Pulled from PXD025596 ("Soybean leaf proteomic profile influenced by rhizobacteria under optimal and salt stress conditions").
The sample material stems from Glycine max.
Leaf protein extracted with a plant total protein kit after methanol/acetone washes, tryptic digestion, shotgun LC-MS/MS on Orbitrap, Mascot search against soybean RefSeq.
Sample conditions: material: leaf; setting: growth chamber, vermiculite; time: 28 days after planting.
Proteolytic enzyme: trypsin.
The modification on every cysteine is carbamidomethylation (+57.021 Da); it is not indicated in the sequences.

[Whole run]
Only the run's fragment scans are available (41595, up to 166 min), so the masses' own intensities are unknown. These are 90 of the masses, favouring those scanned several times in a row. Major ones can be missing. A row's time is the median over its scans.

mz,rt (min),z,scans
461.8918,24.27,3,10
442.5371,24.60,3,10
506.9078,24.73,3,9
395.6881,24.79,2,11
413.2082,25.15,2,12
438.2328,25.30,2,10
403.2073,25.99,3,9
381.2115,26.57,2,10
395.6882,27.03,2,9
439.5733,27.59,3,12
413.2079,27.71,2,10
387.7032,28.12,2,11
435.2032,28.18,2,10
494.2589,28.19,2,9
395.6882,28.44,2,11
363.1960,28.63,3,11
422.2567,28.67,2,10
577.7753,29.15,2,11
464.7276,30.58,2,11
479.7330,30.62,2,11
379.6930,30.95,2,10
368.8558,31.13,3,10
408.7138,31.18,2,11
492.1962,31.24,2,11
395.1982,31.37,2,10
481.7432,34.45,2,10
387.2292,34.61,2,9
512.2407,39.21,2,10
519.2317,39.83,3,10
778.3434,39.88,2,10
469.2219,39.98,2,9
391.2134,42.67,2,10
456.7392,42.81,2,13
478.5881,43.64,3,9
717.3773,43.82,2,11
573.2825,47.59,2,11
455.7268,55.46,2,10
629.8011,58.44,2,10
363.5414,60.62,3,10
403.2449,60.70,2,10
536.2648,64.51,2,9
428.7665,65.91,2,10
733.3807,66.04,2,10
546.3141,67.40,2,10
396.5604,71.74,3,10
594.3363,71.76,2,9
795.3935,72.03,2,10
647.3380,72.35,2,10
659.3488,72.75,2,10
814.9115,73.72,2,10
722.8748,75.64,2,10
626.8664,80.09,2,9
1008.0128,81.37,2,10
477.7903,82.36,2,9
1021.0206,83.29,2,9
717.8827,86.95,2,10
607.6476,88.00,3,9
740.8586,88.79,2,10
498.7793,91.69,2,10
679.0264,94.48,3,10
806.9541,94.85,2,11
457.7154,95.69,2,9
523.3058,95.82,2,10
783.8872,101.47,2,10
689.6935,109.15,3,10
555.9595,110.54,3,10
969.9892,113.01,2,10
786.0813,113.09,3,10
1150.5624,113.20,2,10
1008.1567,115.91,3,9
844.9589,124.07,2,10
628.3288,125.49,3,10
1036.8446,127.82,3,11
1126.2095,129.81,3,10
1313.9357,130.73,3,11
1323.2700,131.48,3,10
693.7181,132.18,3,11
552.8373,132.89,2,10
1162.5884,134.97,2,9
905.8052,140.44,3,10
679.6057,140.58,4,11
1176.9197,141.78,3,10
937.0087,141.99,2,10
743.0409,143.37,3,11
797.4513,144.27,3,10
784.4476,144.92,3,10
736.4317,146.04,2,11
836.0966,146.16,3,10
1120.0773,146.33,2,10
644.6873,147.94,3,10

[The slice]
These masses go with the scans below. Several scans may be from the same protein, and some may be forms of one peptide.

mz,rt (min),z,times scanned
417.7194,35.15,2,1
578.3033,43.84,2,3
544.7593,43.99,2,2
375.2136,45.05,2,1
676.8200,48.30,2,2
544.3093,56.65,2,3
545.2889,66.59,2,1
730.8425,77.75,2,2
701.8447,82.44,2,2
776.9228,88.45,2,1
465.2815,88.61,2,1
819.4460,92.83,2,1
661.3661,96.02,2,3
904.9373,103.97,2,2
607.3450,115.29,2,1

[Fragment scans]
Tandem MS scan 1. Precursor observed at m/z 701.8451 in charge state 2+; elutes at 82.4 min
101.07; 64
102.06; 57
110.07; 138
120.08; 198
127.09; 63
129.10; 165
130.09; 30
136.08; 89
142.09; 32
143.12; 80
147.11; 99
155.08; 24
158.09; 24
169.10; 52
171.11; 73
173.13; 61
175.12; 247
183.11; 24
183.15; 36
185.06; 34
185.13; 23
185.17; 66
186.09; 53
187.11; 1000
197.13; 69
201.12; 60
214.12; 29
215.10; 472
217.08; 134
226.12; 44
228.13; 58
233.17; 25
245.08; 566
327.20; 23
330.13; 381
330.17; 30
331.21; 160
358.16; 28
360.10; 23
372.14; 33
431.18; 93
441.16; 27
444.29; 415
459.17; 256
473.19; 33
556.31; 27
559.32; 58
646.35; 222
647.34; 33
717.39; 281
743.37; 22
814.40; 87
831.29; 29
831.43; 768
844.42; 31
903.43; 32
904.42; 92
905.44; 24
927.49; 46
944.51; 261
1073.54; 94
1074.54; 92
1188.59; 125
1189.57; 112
Peptide call: DVDEINASDIGVR, probability 99%
Source protein: a variant or close relative of 4-hydroxy-4-methyl-2-oxoglutarate aldolase (LOC100500019, I1ME62)
Fragment ions:
E immonium: 102.06
int. IG-CO: 143.12
y1-NH3+: 158.09
int. IG: 171.11
y1+: 175.12
int. NA: 186.09
a2+: 187.11
b2+: 215.10
int. DE-CO: 217.08
int. IN: 228.13
int. DE: 245.08
b3+: 330.13
y3+: 331.21
int. DEI: 358.16
a4+: 431.18
b4-H2O+: 441.16
y4+: 444.29
b4+: 459.17
y5+: 559.32
y6+: 646.35
y7+: 717.39
y8-NH3+: 814.40
y8+: 831.43
y9-NH3+: 927.49
y9+: 944.51
y11+: 1188.59

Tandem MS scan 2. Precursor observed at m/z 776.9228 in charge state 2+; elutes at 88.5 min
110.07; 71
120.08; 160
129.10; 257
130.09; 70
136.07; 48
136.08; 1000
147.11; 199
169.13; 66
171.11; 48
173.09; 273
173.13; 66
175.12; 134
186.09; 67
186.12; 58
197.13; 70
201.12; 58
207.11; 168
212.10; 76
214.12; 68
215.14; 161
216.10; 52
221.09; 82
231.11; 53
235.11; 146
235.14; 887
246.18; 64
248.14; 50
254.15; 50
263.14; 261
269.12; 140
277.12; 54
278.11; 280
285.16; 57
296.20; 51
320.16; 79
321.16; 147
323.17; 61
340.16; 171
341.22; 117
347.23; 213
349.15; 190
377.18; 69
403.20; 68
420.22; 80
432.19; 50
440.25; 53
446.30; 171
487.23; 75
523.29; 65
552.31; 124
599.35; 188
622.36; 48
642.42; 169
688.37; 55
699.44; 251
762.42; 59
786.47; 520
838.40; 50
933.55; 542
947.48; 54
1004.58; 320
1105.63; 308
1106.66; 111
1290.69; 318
Peptide call: VYGGATAFSGPVVTVK, probability 99%
Source protein: a variant or close relative of 4-hydroxy-4-methyl-2-oxoglutarate aldolase (LOC100500019, I1ME62)
Fragment ions:
F immonium: 120.08
y1-H2O+: 129.10
y1-NH3+: 130.09
Y immonium: 136.08
y1+: 147.11
int. PV-CO: 169.13
int. AT: 173.09
int. VT-CO: 173.13
int. GGA: 186.09
int. PV: 197.13
int. VT: 201.12
int. FS-CO: 207.11
int. YG: 221.09
int. FS: 235.11
a2+: 235.14
y2+: 246.18
int. GPV: 254.15
b2+: 263.14
int. YGG: 278.11
int. PVV: 296.20
b3+: 320.16
y3+: 347.23
int. YGGA: 349.15
b4+: 377.18
y4+: 446.30
y6+: 642.42
y7+: 699.44
y8+: 786.47
y9+: 933.55
y10+: 1004.58
y11+: 1105.63
y14+: 1290.69

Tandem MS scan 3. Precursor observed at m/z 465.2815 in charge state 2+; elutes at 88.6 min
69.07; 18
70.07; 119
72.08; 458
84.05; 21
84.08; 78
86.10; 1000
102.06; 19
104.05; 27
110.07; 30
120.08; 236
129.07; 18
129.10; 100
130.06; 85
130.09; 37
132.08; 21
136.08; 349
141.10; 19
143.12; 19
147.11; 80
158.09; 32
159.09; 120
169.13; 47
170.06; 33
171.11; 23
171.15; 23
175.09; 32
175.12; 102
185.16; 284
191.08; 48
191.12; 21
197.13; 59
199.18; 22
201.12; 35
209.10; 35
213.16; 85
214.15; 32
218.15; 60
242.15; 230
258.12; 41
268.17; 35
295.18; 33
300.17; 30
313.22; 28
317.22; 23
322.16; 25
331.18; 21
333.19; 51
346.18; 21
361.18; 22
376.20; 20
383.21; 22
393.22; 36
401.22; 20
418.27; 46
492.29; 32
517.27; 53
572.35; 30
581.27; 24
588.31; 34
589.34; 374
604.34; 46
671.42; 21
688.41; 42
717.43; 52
Peptide call: AGIVPVAFR, probability 99%
Source protein: Expansin (LOC100789913, A0A0R4J508)
Fragment ions:
P immonium: 70.07
V immonium: 72.08
L/I immonium: 86.10
F immonium: 120.08
b2+: 129.07
int. GI-CO: 143.12
y1-NH3+: 158.09
int. VP-CO: 169.13
int. GI: 171.11
y1+: 175.12
int. VP: 197.13
a3+: 214.15
b3+: 242.15
int. PVA: 268.17
y5++: 295.18
y3-NH3+: 376.20
y3+: 393.22
y4+: 492.29
y5+: 589.34
y6+: 688.41
Probable second peptide in the scan: VIIWTVAK, 2+, precursor 465.30. Ions: y1+ 147.11, b2+ 213.16, y2+ 218.15, y3+ 317.22, y4+ 418.27, y5+ 604.34, y6+ 717.43

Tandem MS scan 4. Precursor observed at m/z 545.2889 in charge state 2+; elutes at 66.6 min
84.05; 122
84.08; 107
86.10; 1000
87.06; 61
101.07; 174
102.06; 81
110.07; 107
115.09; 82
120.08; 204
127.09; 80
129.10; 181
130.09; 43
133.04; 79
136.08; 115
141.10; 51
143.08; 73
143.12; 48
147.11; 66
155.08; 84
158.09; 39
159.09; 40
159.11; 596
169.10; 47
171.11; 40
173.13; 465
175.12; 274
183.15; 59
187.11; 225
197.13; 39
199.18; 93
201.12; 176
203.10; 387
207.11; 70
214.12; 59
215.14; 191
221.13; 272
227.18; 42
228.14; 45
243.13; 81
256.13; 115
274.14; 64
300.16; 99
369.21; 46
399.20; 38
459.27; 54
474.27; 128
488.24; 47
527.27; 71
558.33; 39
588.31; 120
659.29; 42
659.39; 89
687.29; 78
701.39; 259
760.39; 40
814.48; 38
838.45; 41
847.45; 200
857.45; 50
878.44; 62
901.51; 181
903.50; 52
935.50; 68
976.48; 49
Peptide call: IEGMTVANVR, probability 99%
Source protein: a variant or close relative of Transcription factor Pur-alpha 1 (LOC100782805, C6TG15)
Fragment ions:
E-H2O immonium: 84.05
L/I immonium: 86.10
N immonium: 87.06
E immonium: 102.06
y1-NH3+: 158.09
y1+: 175.12
a2+: 215.14
b2+: 243.13
b3+: 300.16
y4+: 459.27
y5+: 558.33
y6+: 659.39
y8+: 847.45
y9+: 976.48
Probable second peptide in the scan: SVSIINPTTR, 2+, precursor 544.31. Ions: b2+ 187.11, b3+ 274.14, y4+ 474.27, y5+ 588.31, y6+ 701.39, y7+ 814.48, y8+ 901.51

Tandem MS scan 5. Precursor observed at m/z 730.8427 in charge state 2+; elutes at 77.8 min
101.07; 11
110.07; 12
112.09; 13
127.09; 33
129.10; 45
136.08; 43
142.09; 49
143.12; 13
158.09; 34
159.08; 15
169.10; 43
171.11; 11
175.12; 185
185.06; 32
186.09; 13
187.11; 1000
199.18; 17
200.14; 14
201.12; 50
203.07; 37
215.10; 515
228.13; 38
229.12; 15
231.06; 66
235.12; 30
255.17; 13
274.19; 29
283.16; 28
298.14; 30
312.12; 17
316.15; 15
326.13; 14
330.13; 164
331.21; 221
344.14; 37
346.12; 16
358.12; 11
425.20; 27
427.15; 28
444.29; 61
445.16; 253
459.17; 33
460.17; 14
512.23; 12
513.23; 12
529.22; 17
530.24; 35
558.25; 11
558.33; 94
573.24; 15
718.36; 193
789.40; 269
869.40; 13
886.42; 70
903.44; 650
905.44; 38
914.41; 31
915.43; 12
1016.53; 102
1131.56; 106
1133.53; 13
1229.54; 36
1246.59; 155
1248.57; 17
Peptide call: DVDDINACNIGVR, probability 99%
Source protein: 4-hydroxy-4-methyl-2-oxoglutarate aldolase (LOC100500019, I1ME62)
Fragment ions:
R-NH3 immonium: 112.09
int. IG-CO: 143.12
y1-NH3+: 158.09
int. IG: 171.11
y1+: 175.12
int. NA: 186.09
a2+: 187.11
int. IN-CO: 200.14
int. DI-CO: 201.12
int. DD-CO: 203.07
b2+: 215.10
int. IN: 228.13
int. DI: 229.12
int. DD: 231.06
y2+: 274.19
b3-H2O+: 312.12
b3+: 330.13
y3+: 331.21
int. DDI: 344.14
int. NAC: 346.12
b4-H2O+: 427.15
y4+: 444.29
b4+: 445.16
y5+: 558.33
y6+: 718.36
y7+: 789.40
y8-NH3+: 886.42
y8+: 903.44
y9+: 1016.53
y10+: 1131.56
y11+: 1246.59

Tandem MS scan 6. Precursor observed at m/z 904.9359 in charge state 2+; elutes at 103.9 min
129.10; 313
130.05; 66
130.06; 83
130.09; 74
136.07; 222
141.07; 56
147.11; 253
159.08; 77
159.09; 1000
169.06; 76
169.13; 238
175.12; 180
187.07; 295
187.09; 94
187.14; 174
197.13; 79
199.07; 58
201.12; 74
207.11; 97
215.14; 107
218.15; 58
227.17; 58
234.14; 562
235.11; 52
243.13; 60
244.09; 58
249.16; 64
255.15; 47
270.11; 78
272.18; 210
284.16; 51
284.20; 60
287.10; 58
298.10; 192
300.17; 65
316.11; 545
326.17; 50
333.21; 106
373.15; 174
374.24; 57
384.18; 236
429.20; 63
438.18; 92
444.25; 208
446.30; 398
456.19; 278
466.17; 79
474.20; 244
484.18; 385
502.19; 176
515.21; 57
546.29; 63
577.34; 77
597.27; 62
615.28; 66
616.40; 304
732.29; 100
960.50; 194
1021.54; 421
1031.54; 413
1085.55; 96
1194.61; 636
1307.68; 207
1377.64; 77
Peptide call: EGEWLYADNDGILVSK, probability 99%
Source protein: 4-hydroxy-4-methyl-2-oxoglutarate aldolase (LOC100500019, I1ME62)
Fragment ions:
y1-H2O+: 129.10
y1-NH3+: 130.09
Y immonium: 136.07
y1+: 147.11
a2+: 159.08
W immonium: 159.09
b2-H2O+: 169.06
b2+: 187.07
int. YA-CO: 207.11
int. IL: 227.17
y2+: 234.14
int. YA: 235.11
int. WL-CO: 272.18
int. GIL: 284.20
int. NDG: 287.10
b3-H2O+: 298.10
int. WL: 300.17
b3+: 316.11
y3+: 333.21
int. GEW: 373.15
y4+: 446.30
a4+: 474.20
b4-H2O+: 484.18
b4+: 502.19
b5-H2O+: 597.27
b5+: 615.28
y6+: 616.40
y9+: 960.50
y10+: 1031.54
y11+: 1194.61
y12+: 1307.68

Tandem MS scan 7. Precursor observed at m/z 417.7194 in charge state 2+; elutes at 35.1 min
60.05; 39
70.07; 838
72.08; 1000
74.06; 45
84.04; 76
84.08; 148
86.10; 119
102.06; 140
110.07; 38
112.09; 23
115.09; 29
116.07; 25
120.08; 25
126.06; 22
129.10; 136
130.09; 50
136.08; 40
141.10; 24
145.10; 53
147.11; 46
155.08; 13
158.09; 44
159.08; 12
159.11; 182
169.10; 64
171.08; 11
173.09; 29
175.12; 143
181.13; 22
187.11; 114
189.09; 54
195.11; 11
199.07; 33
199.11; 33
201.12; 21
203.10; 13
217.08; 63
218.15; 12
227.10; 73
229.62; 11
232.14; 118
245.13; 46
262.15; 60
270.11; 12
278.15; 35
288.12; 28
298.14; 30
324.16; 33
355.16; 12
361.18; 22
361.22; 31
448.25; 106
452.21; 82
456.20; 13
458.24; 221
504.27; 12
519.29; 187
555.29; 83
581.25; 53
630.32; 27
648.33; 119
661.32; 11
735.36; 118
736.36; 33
Peptide call: VSEASVSR, probability 99%
Source protein: Transcription factor Pur-alpha 1 (LOC100782805, C6TG15)
Fragment ions:
S immonium: 60.05
V immonium: 72.08
E-H2O immonium: 84.04
E immonium: 102.06
R-NH3 immonium: 112.09
y1-NH3+: 158.09
int. AS: 159.08
a2+: 159.11
b2-H2O+: 169.10
y1+: 175.12
b2+: 187.11
int. SE-CO: 189.09
int. SE-H2O: 199.07
int. SE: 217.08
y2-NH3+: 245.13
y2+: 262.15
int. SEA-H2O: 270.11
int. SEA: 288.12
b3-H2O+: 298.14
y3+: 361.22
y4+: 448.25
b5-H2O+: 456.20
y5+: 519.29
y6-H2O+: 630.32
y6+: 648.33
y7+: 735.36

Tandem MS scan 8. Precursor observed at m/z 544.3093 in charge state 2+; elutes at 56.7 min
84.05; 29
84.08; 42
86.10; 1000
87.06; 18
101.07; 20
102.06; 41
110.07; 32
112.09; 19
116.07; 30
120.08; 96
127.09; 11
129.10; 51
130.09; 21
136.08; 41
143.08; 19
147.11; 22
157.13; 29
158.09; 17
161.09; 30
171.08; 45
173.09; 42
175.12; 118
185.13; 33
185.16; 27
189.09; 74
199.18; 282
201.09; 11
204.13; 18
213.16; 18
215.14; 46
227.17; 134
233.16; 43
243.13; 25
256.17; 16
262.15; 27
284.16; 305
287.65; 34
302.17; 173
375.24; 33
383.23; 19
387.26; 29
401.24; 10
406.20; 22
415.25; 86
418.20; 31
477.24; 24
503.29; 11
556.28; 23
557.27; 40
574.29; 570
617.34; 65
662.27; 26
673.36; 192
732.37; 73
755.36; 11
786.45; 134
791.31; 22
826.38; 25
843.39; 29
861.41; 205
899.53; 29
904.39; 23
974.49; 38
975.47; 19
Peptide call: STIIVPAGSSR, probability 99%
Source protein: Transcription factor Pur-alpha 1 (LOC100782805, C6TG15)
Fragment ions:
L/I immonium: 86.10
R-NH3 immonium: 112.09
y1-NH3+: 158.09
a2+: 161.09
b2-H2O+: 171.08
y1+: 175.12
int. IV-CO: 185.16
b2+: 189.09
int. II-CO: 199.18
int. IV: 213.16
int. TI: 215.14
int. II: 227.17
y2+: 262.15
b3-H2O+: 284.16
y6++: 287.65
b3+: 302.17
a4+: 387.26
y4+: 406.20
b4+: 415.25
y5+: 477.24
y6-H2O+: 556.28
y6-NH3+: 557.27
y6+: 574.29
y7+: 673.36
y8+: 786.45
y9+: 899.53

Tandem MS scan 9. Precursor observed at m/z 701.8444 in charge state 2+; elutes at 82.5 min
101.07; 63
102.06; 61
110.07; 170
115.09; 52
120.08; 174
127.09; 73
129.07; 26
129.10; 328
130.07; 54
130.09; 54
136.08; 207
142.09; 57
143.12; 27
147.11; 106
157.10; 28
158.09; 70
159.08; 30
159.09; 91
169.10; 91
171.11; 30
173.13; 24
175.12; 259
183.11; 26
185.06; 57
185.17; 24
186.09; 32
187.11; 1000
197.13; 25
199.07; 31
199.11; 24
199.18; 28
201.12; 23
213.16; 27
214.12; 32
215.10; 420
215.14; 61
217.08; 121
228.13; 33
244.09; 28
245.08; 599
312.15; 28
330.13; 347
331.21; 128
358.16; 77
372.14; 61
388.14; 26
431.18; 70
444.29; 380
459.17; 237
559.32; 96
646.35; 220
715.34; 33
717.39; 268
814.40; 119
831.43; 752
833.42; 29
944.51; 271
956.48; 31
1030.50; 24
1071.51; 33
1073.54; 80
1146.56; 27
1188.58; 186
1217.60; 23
Same precursor as scan 1 and at about the same time. Recurring here: that scan's y3+, y4+, y5+, y6+, y7+, y8+, y9+ and y11+.
Peptide call: DVDEINASDIGVR, probability 99%
Source protein: a variant or close relative of 4-hydroxy-4-methyl-2-oxoglutarate aldolase (LOC100500019, I1ME62)
Fragment ions:
E immonium: 102.06
int. GV-CO: 129.10
int. IG-CO: 143.12
int. GV: 157.10
y1-NH3+: 158.09
int. AS: 159.08
int. IG: 171.11
y1+: 175.12
int. NA: 186.09
a2+: 187.11
b2+: 215.10
int. DE-CO: 217.08
int. IN: 228.13
int. DE: 245.08
b3+: 330.13
y3+: 331.21
int. DEI: 358.16
int. NASD: 388.14
a4+: 431.18
y4+: 444.29
b4+: 459.17
y5+: 559.32
y6+: 646.35
y7+: 717.39
y8-NH3+: 814.40
y8+: 831.43
y9+: 944.51
y11+: 1188.58

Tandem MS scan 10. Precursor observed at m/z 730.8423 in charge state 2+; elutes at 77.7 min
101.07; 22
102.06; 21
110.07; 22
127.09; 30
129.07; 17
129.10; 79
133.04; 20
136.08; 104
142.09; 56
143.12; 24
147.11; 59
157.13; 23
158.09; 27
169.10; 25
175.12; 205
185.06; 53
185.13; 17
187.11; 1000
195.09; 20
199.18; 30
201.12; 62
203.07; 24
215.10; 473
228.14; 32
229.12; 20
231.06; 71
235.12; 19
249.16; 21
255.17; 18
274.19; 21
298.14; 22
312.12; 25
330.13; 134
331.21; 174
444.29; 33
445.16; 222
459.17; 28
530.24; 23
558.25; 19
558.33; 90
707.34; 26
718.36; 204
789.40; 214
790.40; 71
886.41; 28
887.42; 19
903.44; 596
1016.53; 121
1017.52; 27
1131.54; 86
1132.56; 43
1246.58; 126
The same precursor as scan 5 and at about the same time. Recurring here: scan 5's y3+, y4+, y5+, y6+, y7+, y8+, y9+ and y11+.
Peptide call: DVDDINACNIGVR, probability 99%
Source protein: 4-hydroxy-4-methyl-2-oxoglutarate aldolase (LOC100500019, I1ME62)
Fragment ions:
C(cam) immonium: 133.04
y1-NH3+: 158.09
y1+: 175.12
a2+: 187.11
int. DI-CO: 201.12
int. DD-CO: 203.07
b2+: 215.10
int. IN: 228.14
int. DI: 229.12
int. DD: 231.06
y2+: 274.19
b3-H2O+: 312.12
b3+: 330.13
y3+: 331.21
y4+: 444.29
b4+: 445.16
y5+: 558.33
y6+: 718.36
y7+: 789.40
y8+: 903.44
y9+: 1016.53
y11+: 1246.58

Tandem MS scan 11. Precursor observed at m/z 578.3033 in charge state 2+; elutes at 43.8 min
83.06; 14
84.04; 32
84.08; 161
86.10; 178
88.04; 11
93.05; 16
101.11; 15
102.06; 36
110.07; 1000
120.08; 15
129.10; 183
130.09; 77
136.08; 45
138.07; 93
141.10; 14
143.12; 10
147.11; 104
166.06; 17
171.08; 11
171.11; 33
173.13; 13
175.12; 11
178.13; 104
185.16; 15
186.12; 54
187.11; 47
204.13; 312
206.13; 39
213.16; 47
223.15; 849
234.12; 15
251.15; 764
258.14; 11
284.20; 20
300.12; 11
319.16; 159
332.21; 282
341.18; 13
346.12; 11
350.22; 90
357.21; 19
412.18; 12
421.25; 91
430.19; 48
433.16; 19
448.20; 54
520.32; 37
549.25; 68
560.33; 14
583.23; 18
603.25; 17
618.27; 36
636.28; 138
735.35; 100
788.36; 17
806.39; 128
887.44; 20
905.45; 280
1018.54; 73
Peptide call: HLVAVSTEDGK, probability 99%
Source protein: Uncharacterized protein (LOC100810759, C6TM07)
Fragment ions:
E-H2O immonium: 84.04
K-NH3 immonium: 84.08
L/I immonium: 86.10
D immonium: 88.04
K immonium: 101.11
E immonium: 102.06
H immonium: 110.07
y1-H2O+: 129.10
y1-NH3+: 130.09
int. VA-CO: 143.12
y1+: 147.11
int. VA: 171.11
int. LV-CO: 185.16
y2-H2O+: 186.12
y2-NH3+: 187.11
y2+: 204.13
int. LV: 213.16
a2+: 223.15
b2+: 251.15
int. AVS: 258.14
int. LVA: 284.20
y3+: 319.16
b3-H2O+: 332.21
int. TED: 346.12
b3+: 350.22
int. VAVS: 357.21
b4+: 421.25
y4-H2O+: 430.19
int. STED: 433.16
y4+: 448.20
b5+: 520.32
y5+: 549.25
y6-H2O+: 618.27
y6+: 636.28
y7+: 735.35
y8+: 806.39
y9+: 905.45
y10+: 1018.54

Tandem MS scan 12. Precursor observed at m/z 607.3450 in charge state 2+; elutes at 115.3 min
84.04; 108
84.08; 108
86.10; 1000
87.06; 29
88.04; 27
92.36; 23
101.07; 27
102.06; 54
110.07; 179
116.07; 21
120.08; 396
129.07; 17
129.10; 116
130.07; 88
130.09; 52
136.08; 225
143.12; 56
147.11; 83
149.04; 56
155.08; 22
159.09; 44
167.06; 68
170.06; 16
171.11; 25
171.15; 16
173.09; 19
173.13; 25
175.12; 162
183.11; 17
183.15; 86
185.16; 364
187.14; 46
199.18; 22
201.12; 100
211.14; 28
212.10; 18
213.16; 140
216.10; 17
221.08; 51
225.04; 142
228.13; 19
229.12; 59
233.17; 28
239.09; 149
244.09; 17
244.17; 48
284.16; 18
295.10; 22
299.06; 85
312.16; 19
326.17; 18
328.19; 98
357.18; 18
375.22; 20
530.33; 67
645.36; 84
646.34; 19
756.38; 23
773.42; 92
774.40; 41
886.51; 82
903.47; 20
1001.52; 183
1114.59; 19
Peptide call: VLDLQDLLER, probability 99%
Source protein: Cytochrome P450 (CYP94D24, I1JN08)
Fragment ions:
E-H2O immonium: 84.04
L/I immonium: 86.10
D immonium: 88.04
Q immonium: 101.07
E immonium: 102.06
y1+: 175.12
a2+: 185.16
int. LD-CO: 201.12
b2+: 213.16
int. QD-CO: 216.10
int. LD: 229.12
int. QD: 244.09
b3+: 328.19
int. DLQ: 357.18
y4+: 530.33
y5+: 645.36
y6-NH3+: 756.38
y6+: 773.42
y7+: 886.51
y8+: 1001.52

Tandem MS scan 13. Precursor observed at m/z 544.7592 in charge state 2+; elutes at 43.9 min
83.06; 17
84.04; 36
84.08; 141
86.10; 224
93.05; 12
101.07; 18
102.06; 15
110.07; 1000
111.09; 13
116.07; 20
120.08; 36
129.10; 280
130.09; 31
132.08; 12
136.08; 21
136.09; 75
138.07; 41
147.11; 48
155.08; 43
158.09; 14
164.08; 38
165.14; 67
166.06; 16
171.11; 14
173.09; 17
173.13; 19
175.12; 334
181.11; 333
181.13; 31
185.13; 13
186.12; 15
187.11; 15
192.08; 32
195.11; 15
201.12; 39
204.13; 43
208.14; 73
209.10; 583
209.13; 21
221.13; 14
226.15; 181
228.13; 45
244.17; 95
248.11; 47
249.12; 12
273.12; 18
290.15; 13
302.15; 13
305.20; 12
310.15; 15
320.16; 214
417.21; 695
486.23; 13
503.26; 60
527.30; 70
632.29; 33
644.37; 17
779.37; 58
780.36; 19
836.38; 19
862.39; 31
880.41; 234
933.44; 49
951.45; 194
Peptide call: HATFENVDR, probability 99%
Source protein: Uncharacterized protein (LOC100810759, C6TM07)
Fragment ions:
E-H2O immonium: 84.04
E immonium: 102.06
H immonium: 110.07
F immonium: 120.08
int. AT-H2O: 155.08
y1-NH3+: 158.09
int. AT: 173.09
y1+: 175.12
a2+: 181.11
b2+: 209.10
int. TF-CO: 221.13
int. TF: 249.12
y2-NH3+: 273.12
y2+: 290.15
int. ATF-H2O: 302.15
b3+: 310.15
int. ATF: 320.16
y4-NH3+: 486.23
y4+: 503.26
y5+: 632.29
y6+: 779.37
y7+: 880.41
y8-H2O+: 933.44
y8+: 951.45

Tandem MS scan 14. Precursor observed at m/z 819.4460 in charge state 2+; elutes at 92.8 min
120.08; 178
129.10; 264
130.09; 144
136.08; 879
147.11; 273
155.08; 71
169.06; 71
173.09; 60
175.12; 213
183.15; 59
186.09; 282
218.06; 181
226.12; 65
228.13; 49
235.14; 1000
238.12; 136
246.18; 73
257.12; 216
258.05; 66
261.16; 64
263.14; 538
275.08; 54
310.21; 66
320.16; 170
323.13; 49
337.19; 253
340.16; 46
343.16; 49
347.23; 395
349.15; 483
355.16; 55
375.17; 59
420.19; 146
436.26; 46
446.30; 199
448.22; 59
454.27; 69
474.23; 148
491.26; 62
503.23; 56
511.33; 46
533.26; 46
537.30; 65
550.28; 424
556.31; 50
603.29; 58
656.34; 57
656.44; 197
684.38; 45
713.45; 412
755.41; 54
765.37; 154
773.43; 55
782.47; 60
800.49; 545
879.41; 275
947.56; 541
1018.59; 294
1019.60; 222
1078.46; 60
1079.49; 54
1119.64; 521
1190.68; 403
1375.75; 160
Peptide call: VYGQATAFSGPIVTVK, probability 99%
Source protein: 4-hydroxy-4-methyl-2-oxoglutarate aldolase (LOC100500019, I1ME62)
Fragment ions:
F immonium: 120.08
y1-H2O+: 129.10
y1-NH3+: 130.09
Y immonium: 136.08
y1+: 147.11
int. GP: 155.08
int. AT: 173.09
int. GQ: 186.09
a2+: 235.14
y2+: 246.18
int. GQA: 257.12
b2+: 263.14
int. PIV: 310.21
b3+: 320.16
y3+: 347.23
int. YGQ: 349.15
int. YGQA: 420.19
y4+: 446.30
b4+: 448.22
y6+: 656.44
y7+: 713.45
y8-H2O+: 782.47
y8+: 800.49
y9+: 947.56
y10+: 1018.59
y11+: 1119.64
y12+: 1190.68
y14+: 1375.75

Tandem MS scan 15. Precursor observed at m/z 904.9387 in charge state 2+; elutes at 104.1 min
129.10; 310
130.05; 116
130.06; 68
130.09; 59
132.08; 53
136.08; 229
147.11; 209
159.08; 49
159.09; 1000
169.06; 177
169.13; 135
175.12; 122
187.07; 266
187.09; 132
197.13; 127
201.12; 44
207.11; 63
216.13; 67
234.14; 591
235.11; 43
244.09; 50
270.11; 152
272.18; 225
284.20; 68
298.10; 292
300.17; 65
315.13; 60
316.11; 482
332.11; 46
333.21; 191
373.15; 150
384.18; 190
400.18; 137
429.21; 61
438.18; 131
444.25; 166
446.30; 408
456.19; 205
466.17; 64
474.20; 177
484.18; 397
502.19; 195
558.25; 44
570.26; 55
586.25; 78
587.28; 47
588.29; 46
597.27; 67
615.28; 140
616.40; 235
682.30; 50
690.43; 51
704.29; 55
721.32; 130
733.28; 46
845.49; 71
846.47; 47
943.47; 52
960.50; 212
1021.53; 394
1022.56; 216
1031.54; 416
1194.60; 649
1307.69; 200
Same precursor as scan 6 and at about the same time. Recurring here: that scan's y2+, y3+, y4+, y6+, y9+, y10+, y11+ and y12+.
Peptide call: EGEWLYADNDGILVSK, probability 99%
Source protein: 4-hydroxy-4-methyl-2-oxoglutarate aldolase (LOC100500019, I1ME62)
Fragment ions:
y1-H2O+: 129.10
y1-NH3+: 130.09
Y immonium: 136.08
y1+: 147.11
a2+: 159.08
W immonium: 159.09
b2-H2O+: 169.06
b2+: 187.07
int. YA-CO: 207.11
y2-H2O+: 216.13
y2+: 234.14
int. YA: 235.11
int. WL-CO: 272.18
int. GIL: 284.20
b3-H2O+: 298.10
int. WL: 300.17
b3+: 316.11
y3+: 333.21
int. GEW: 373.15
int. NDGI: 400.18
y4+: 446.30
a4+: 474.20
b4-H2O+: 484.18
b4+: 502.19
a5+: 587.28
b5-H2O+: 597.27
b5+: 615.28
y6+: 616.40
y8+: 845.49
y9-NH3+: 943.47
y9+: 960.50
y10+: 1031.54
y11+: 1194.60
y12+: 1307.69

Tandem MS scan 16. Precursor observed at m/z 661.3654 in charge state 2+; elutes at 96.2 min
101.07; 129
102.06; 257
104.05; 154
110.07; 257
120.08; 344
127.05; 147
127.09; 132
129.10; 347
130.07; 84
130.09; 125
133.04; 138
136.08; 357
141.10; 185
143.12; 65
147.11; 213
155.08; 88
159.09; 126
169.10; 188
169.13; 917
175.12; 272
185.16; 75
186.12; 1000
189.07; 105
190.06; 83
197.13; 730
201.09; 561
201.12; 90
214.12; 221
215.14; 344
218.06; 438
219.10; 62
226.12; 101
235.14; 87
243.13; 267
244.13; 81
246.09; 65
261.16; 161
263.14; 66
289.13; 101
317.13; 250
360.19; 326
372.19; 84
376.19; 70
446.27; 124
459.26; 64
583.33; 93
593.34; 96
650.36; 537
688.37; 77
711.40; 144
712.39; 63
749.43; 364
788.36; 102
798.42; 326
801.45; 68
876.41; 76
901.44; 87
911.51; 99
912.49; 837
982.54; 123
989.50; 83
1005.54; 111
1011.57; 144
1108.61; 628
Peptide call: NVPVYVGGTFIR, probability 99%
Source protein: 4-hydroxy-4-methyl-2-oxoglutarate aldolase (LOC100500019, I1ME62)
Fragment ions:
F immonium: 120.08
Y immonium: 136.08
y1+: 175.12
a2+: 186.12
b2+: 214.12
int. PVY: 360.19
int. VPVY: 459.26
y5+: 593.34
y6+: 650.36
y7+: 749.43
y8+: 912.49
y9+: 1011.57
y10+: 1108.61

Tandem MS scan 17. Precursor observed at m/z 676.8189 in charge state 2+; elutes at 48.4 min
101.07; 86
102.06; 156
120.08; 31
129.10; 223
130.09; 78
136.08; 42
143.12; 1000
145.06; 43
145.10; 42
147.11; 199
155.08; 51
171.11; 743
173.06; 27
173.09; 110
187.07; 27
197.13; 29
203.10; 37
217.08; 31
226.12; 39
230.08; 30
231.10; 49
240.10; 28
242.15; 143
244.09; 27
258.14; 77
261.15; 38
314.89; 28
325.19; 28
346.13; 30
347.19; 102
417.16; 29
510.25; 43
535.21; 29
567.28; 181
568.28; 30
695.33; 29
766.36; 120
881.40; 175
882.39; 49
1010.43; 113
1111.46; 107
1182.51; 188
Peptide call: AVATEDAQGYAEK, probability 99%
Source protein: a variant or close relative of Uncharacterized protein (LOC100810759, C6TM07)
Fragment ions:
Q immonium: 101.07
E immonium: 102.06
y1-H2O+: 129.10
y1-NH3+: 130.09
Y immonium: 136.08
a2+: 143.12
int. AT-CO: 145.10
y1+: 147.11
int. AT-H2O: 155.08
b2+: 171.11
int. AT: 173.09
int. DA: 187.07
int. TE-CO: 203.10
int. TE: 231.10
b3+: 242.15
y2-H2O+: 258.14
b4-H2O+: 325.19
y3+: 347.19
int. ATED: 417.16
y4+: 510.25
y5+: 567.28
y6+: 695.33
y7+: 766.36
y8+: 881.40
y9+: 1010.43

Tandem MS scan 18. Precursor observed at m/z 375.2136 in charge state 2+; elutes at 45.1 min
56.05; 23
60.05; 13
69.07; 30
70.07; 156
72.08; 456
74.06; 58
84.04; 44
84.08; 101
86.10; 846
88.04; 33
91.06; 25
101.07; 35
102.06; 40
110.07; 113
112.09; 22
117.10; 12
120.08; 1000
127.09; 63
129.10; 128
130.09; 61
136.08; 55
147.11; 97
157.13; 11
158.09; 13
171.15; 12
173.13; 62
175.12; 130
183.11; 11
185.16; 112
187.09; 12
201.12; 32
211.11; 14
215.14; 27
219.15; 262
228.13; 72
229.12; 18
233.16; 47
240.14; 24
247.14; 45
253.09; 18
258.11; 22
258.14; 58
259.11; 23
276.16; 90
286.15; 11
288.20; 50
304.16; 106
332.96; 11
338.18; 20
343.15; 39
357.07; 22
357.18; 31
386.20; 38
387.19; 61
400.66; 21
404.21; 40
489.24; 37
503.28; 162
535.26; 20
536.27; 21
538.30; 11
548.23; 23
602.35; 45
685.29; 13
Peptide call: no peptide assigned

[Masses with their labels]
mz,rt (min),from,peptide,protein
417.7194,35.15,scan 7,VSEASVSR,Transcription factor Pur-alpha 1 (C6TG15)
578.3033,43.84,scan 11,HLVAVSTEDGK,Uncharacterized protein (C6TM07)
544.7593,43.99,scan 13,HATFENVDR,Uncharacterized protein (C6TM07)
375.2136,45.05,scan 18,unlabelled,-
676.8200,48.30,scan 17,AVATEDAQGYAEK,a variant or close relative of Uncharacterized protein (C6TM07)
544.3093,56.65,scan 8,STIIVPAGSSR,Transcription factor Pur-alpha 1 (C6TG15)
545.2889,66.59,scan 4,IEGMTVANVR,a variant or close relative of Transcription factor Pur-alpha 1 (C6TG15)
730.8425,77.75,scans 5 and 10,DVDDINACNIGVR,4-hydroxy-4-methyl-2-oxoglutarate aldolase (I1ME62)
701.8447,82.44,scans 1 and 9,DVDEINASDIGVR,a variant or close relative of 4-hydroxy-4-methyl-2-oxoglutarate aldolase (I1ME62)
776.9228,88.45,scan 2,VYGGATAFSGPVVTVK,a variant or close relative of 4-hydroxy-4-methyl-2-oxoglutarate aldolase (I1ME62)
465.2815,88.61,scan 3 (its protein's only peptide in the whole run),AGIVPVAFR,Expansin (A0A0R4J508) (rests on one peptide)
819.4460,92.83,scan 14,VYGQATAFSGPIVTVK,4-hydroxy-4-methyl-2-oxoglutarate aldolase (I1ME62)
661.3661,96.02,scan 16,NVPVYVGGTFIR,4-hydroxy-4-methyl-2-oxoglutarate aldolase (I1ME62)
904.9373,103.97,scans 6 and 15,EGEWLYADNDGILVSK,4-hydroxy-4-methyl-2-oxoglutarate aldolase (I1ME62)
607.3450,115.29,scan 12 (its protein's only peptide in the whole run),VLDLQDLLER,CYP94D24 (rests on one peptide)

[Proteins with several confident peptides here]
- Scans 1, 2, 5, 6, 9, 10, 14, 15 and 16: 6 peptides of 4-hydroxy-4-methyl-2-oxoglutarate aldolase (LOC100500019, I1ME62) or of its close relatives.
- Scans 4, 7 and 8: 3 peptides of Transcription factor Pur-alpha 1 (LOC100782805, C6TG15) or of its close relatives.
- Scans 11, 13 and 17: 3 peptides of Uncharacterized protein (LOC100810759, C6TM07) or of its close relatives.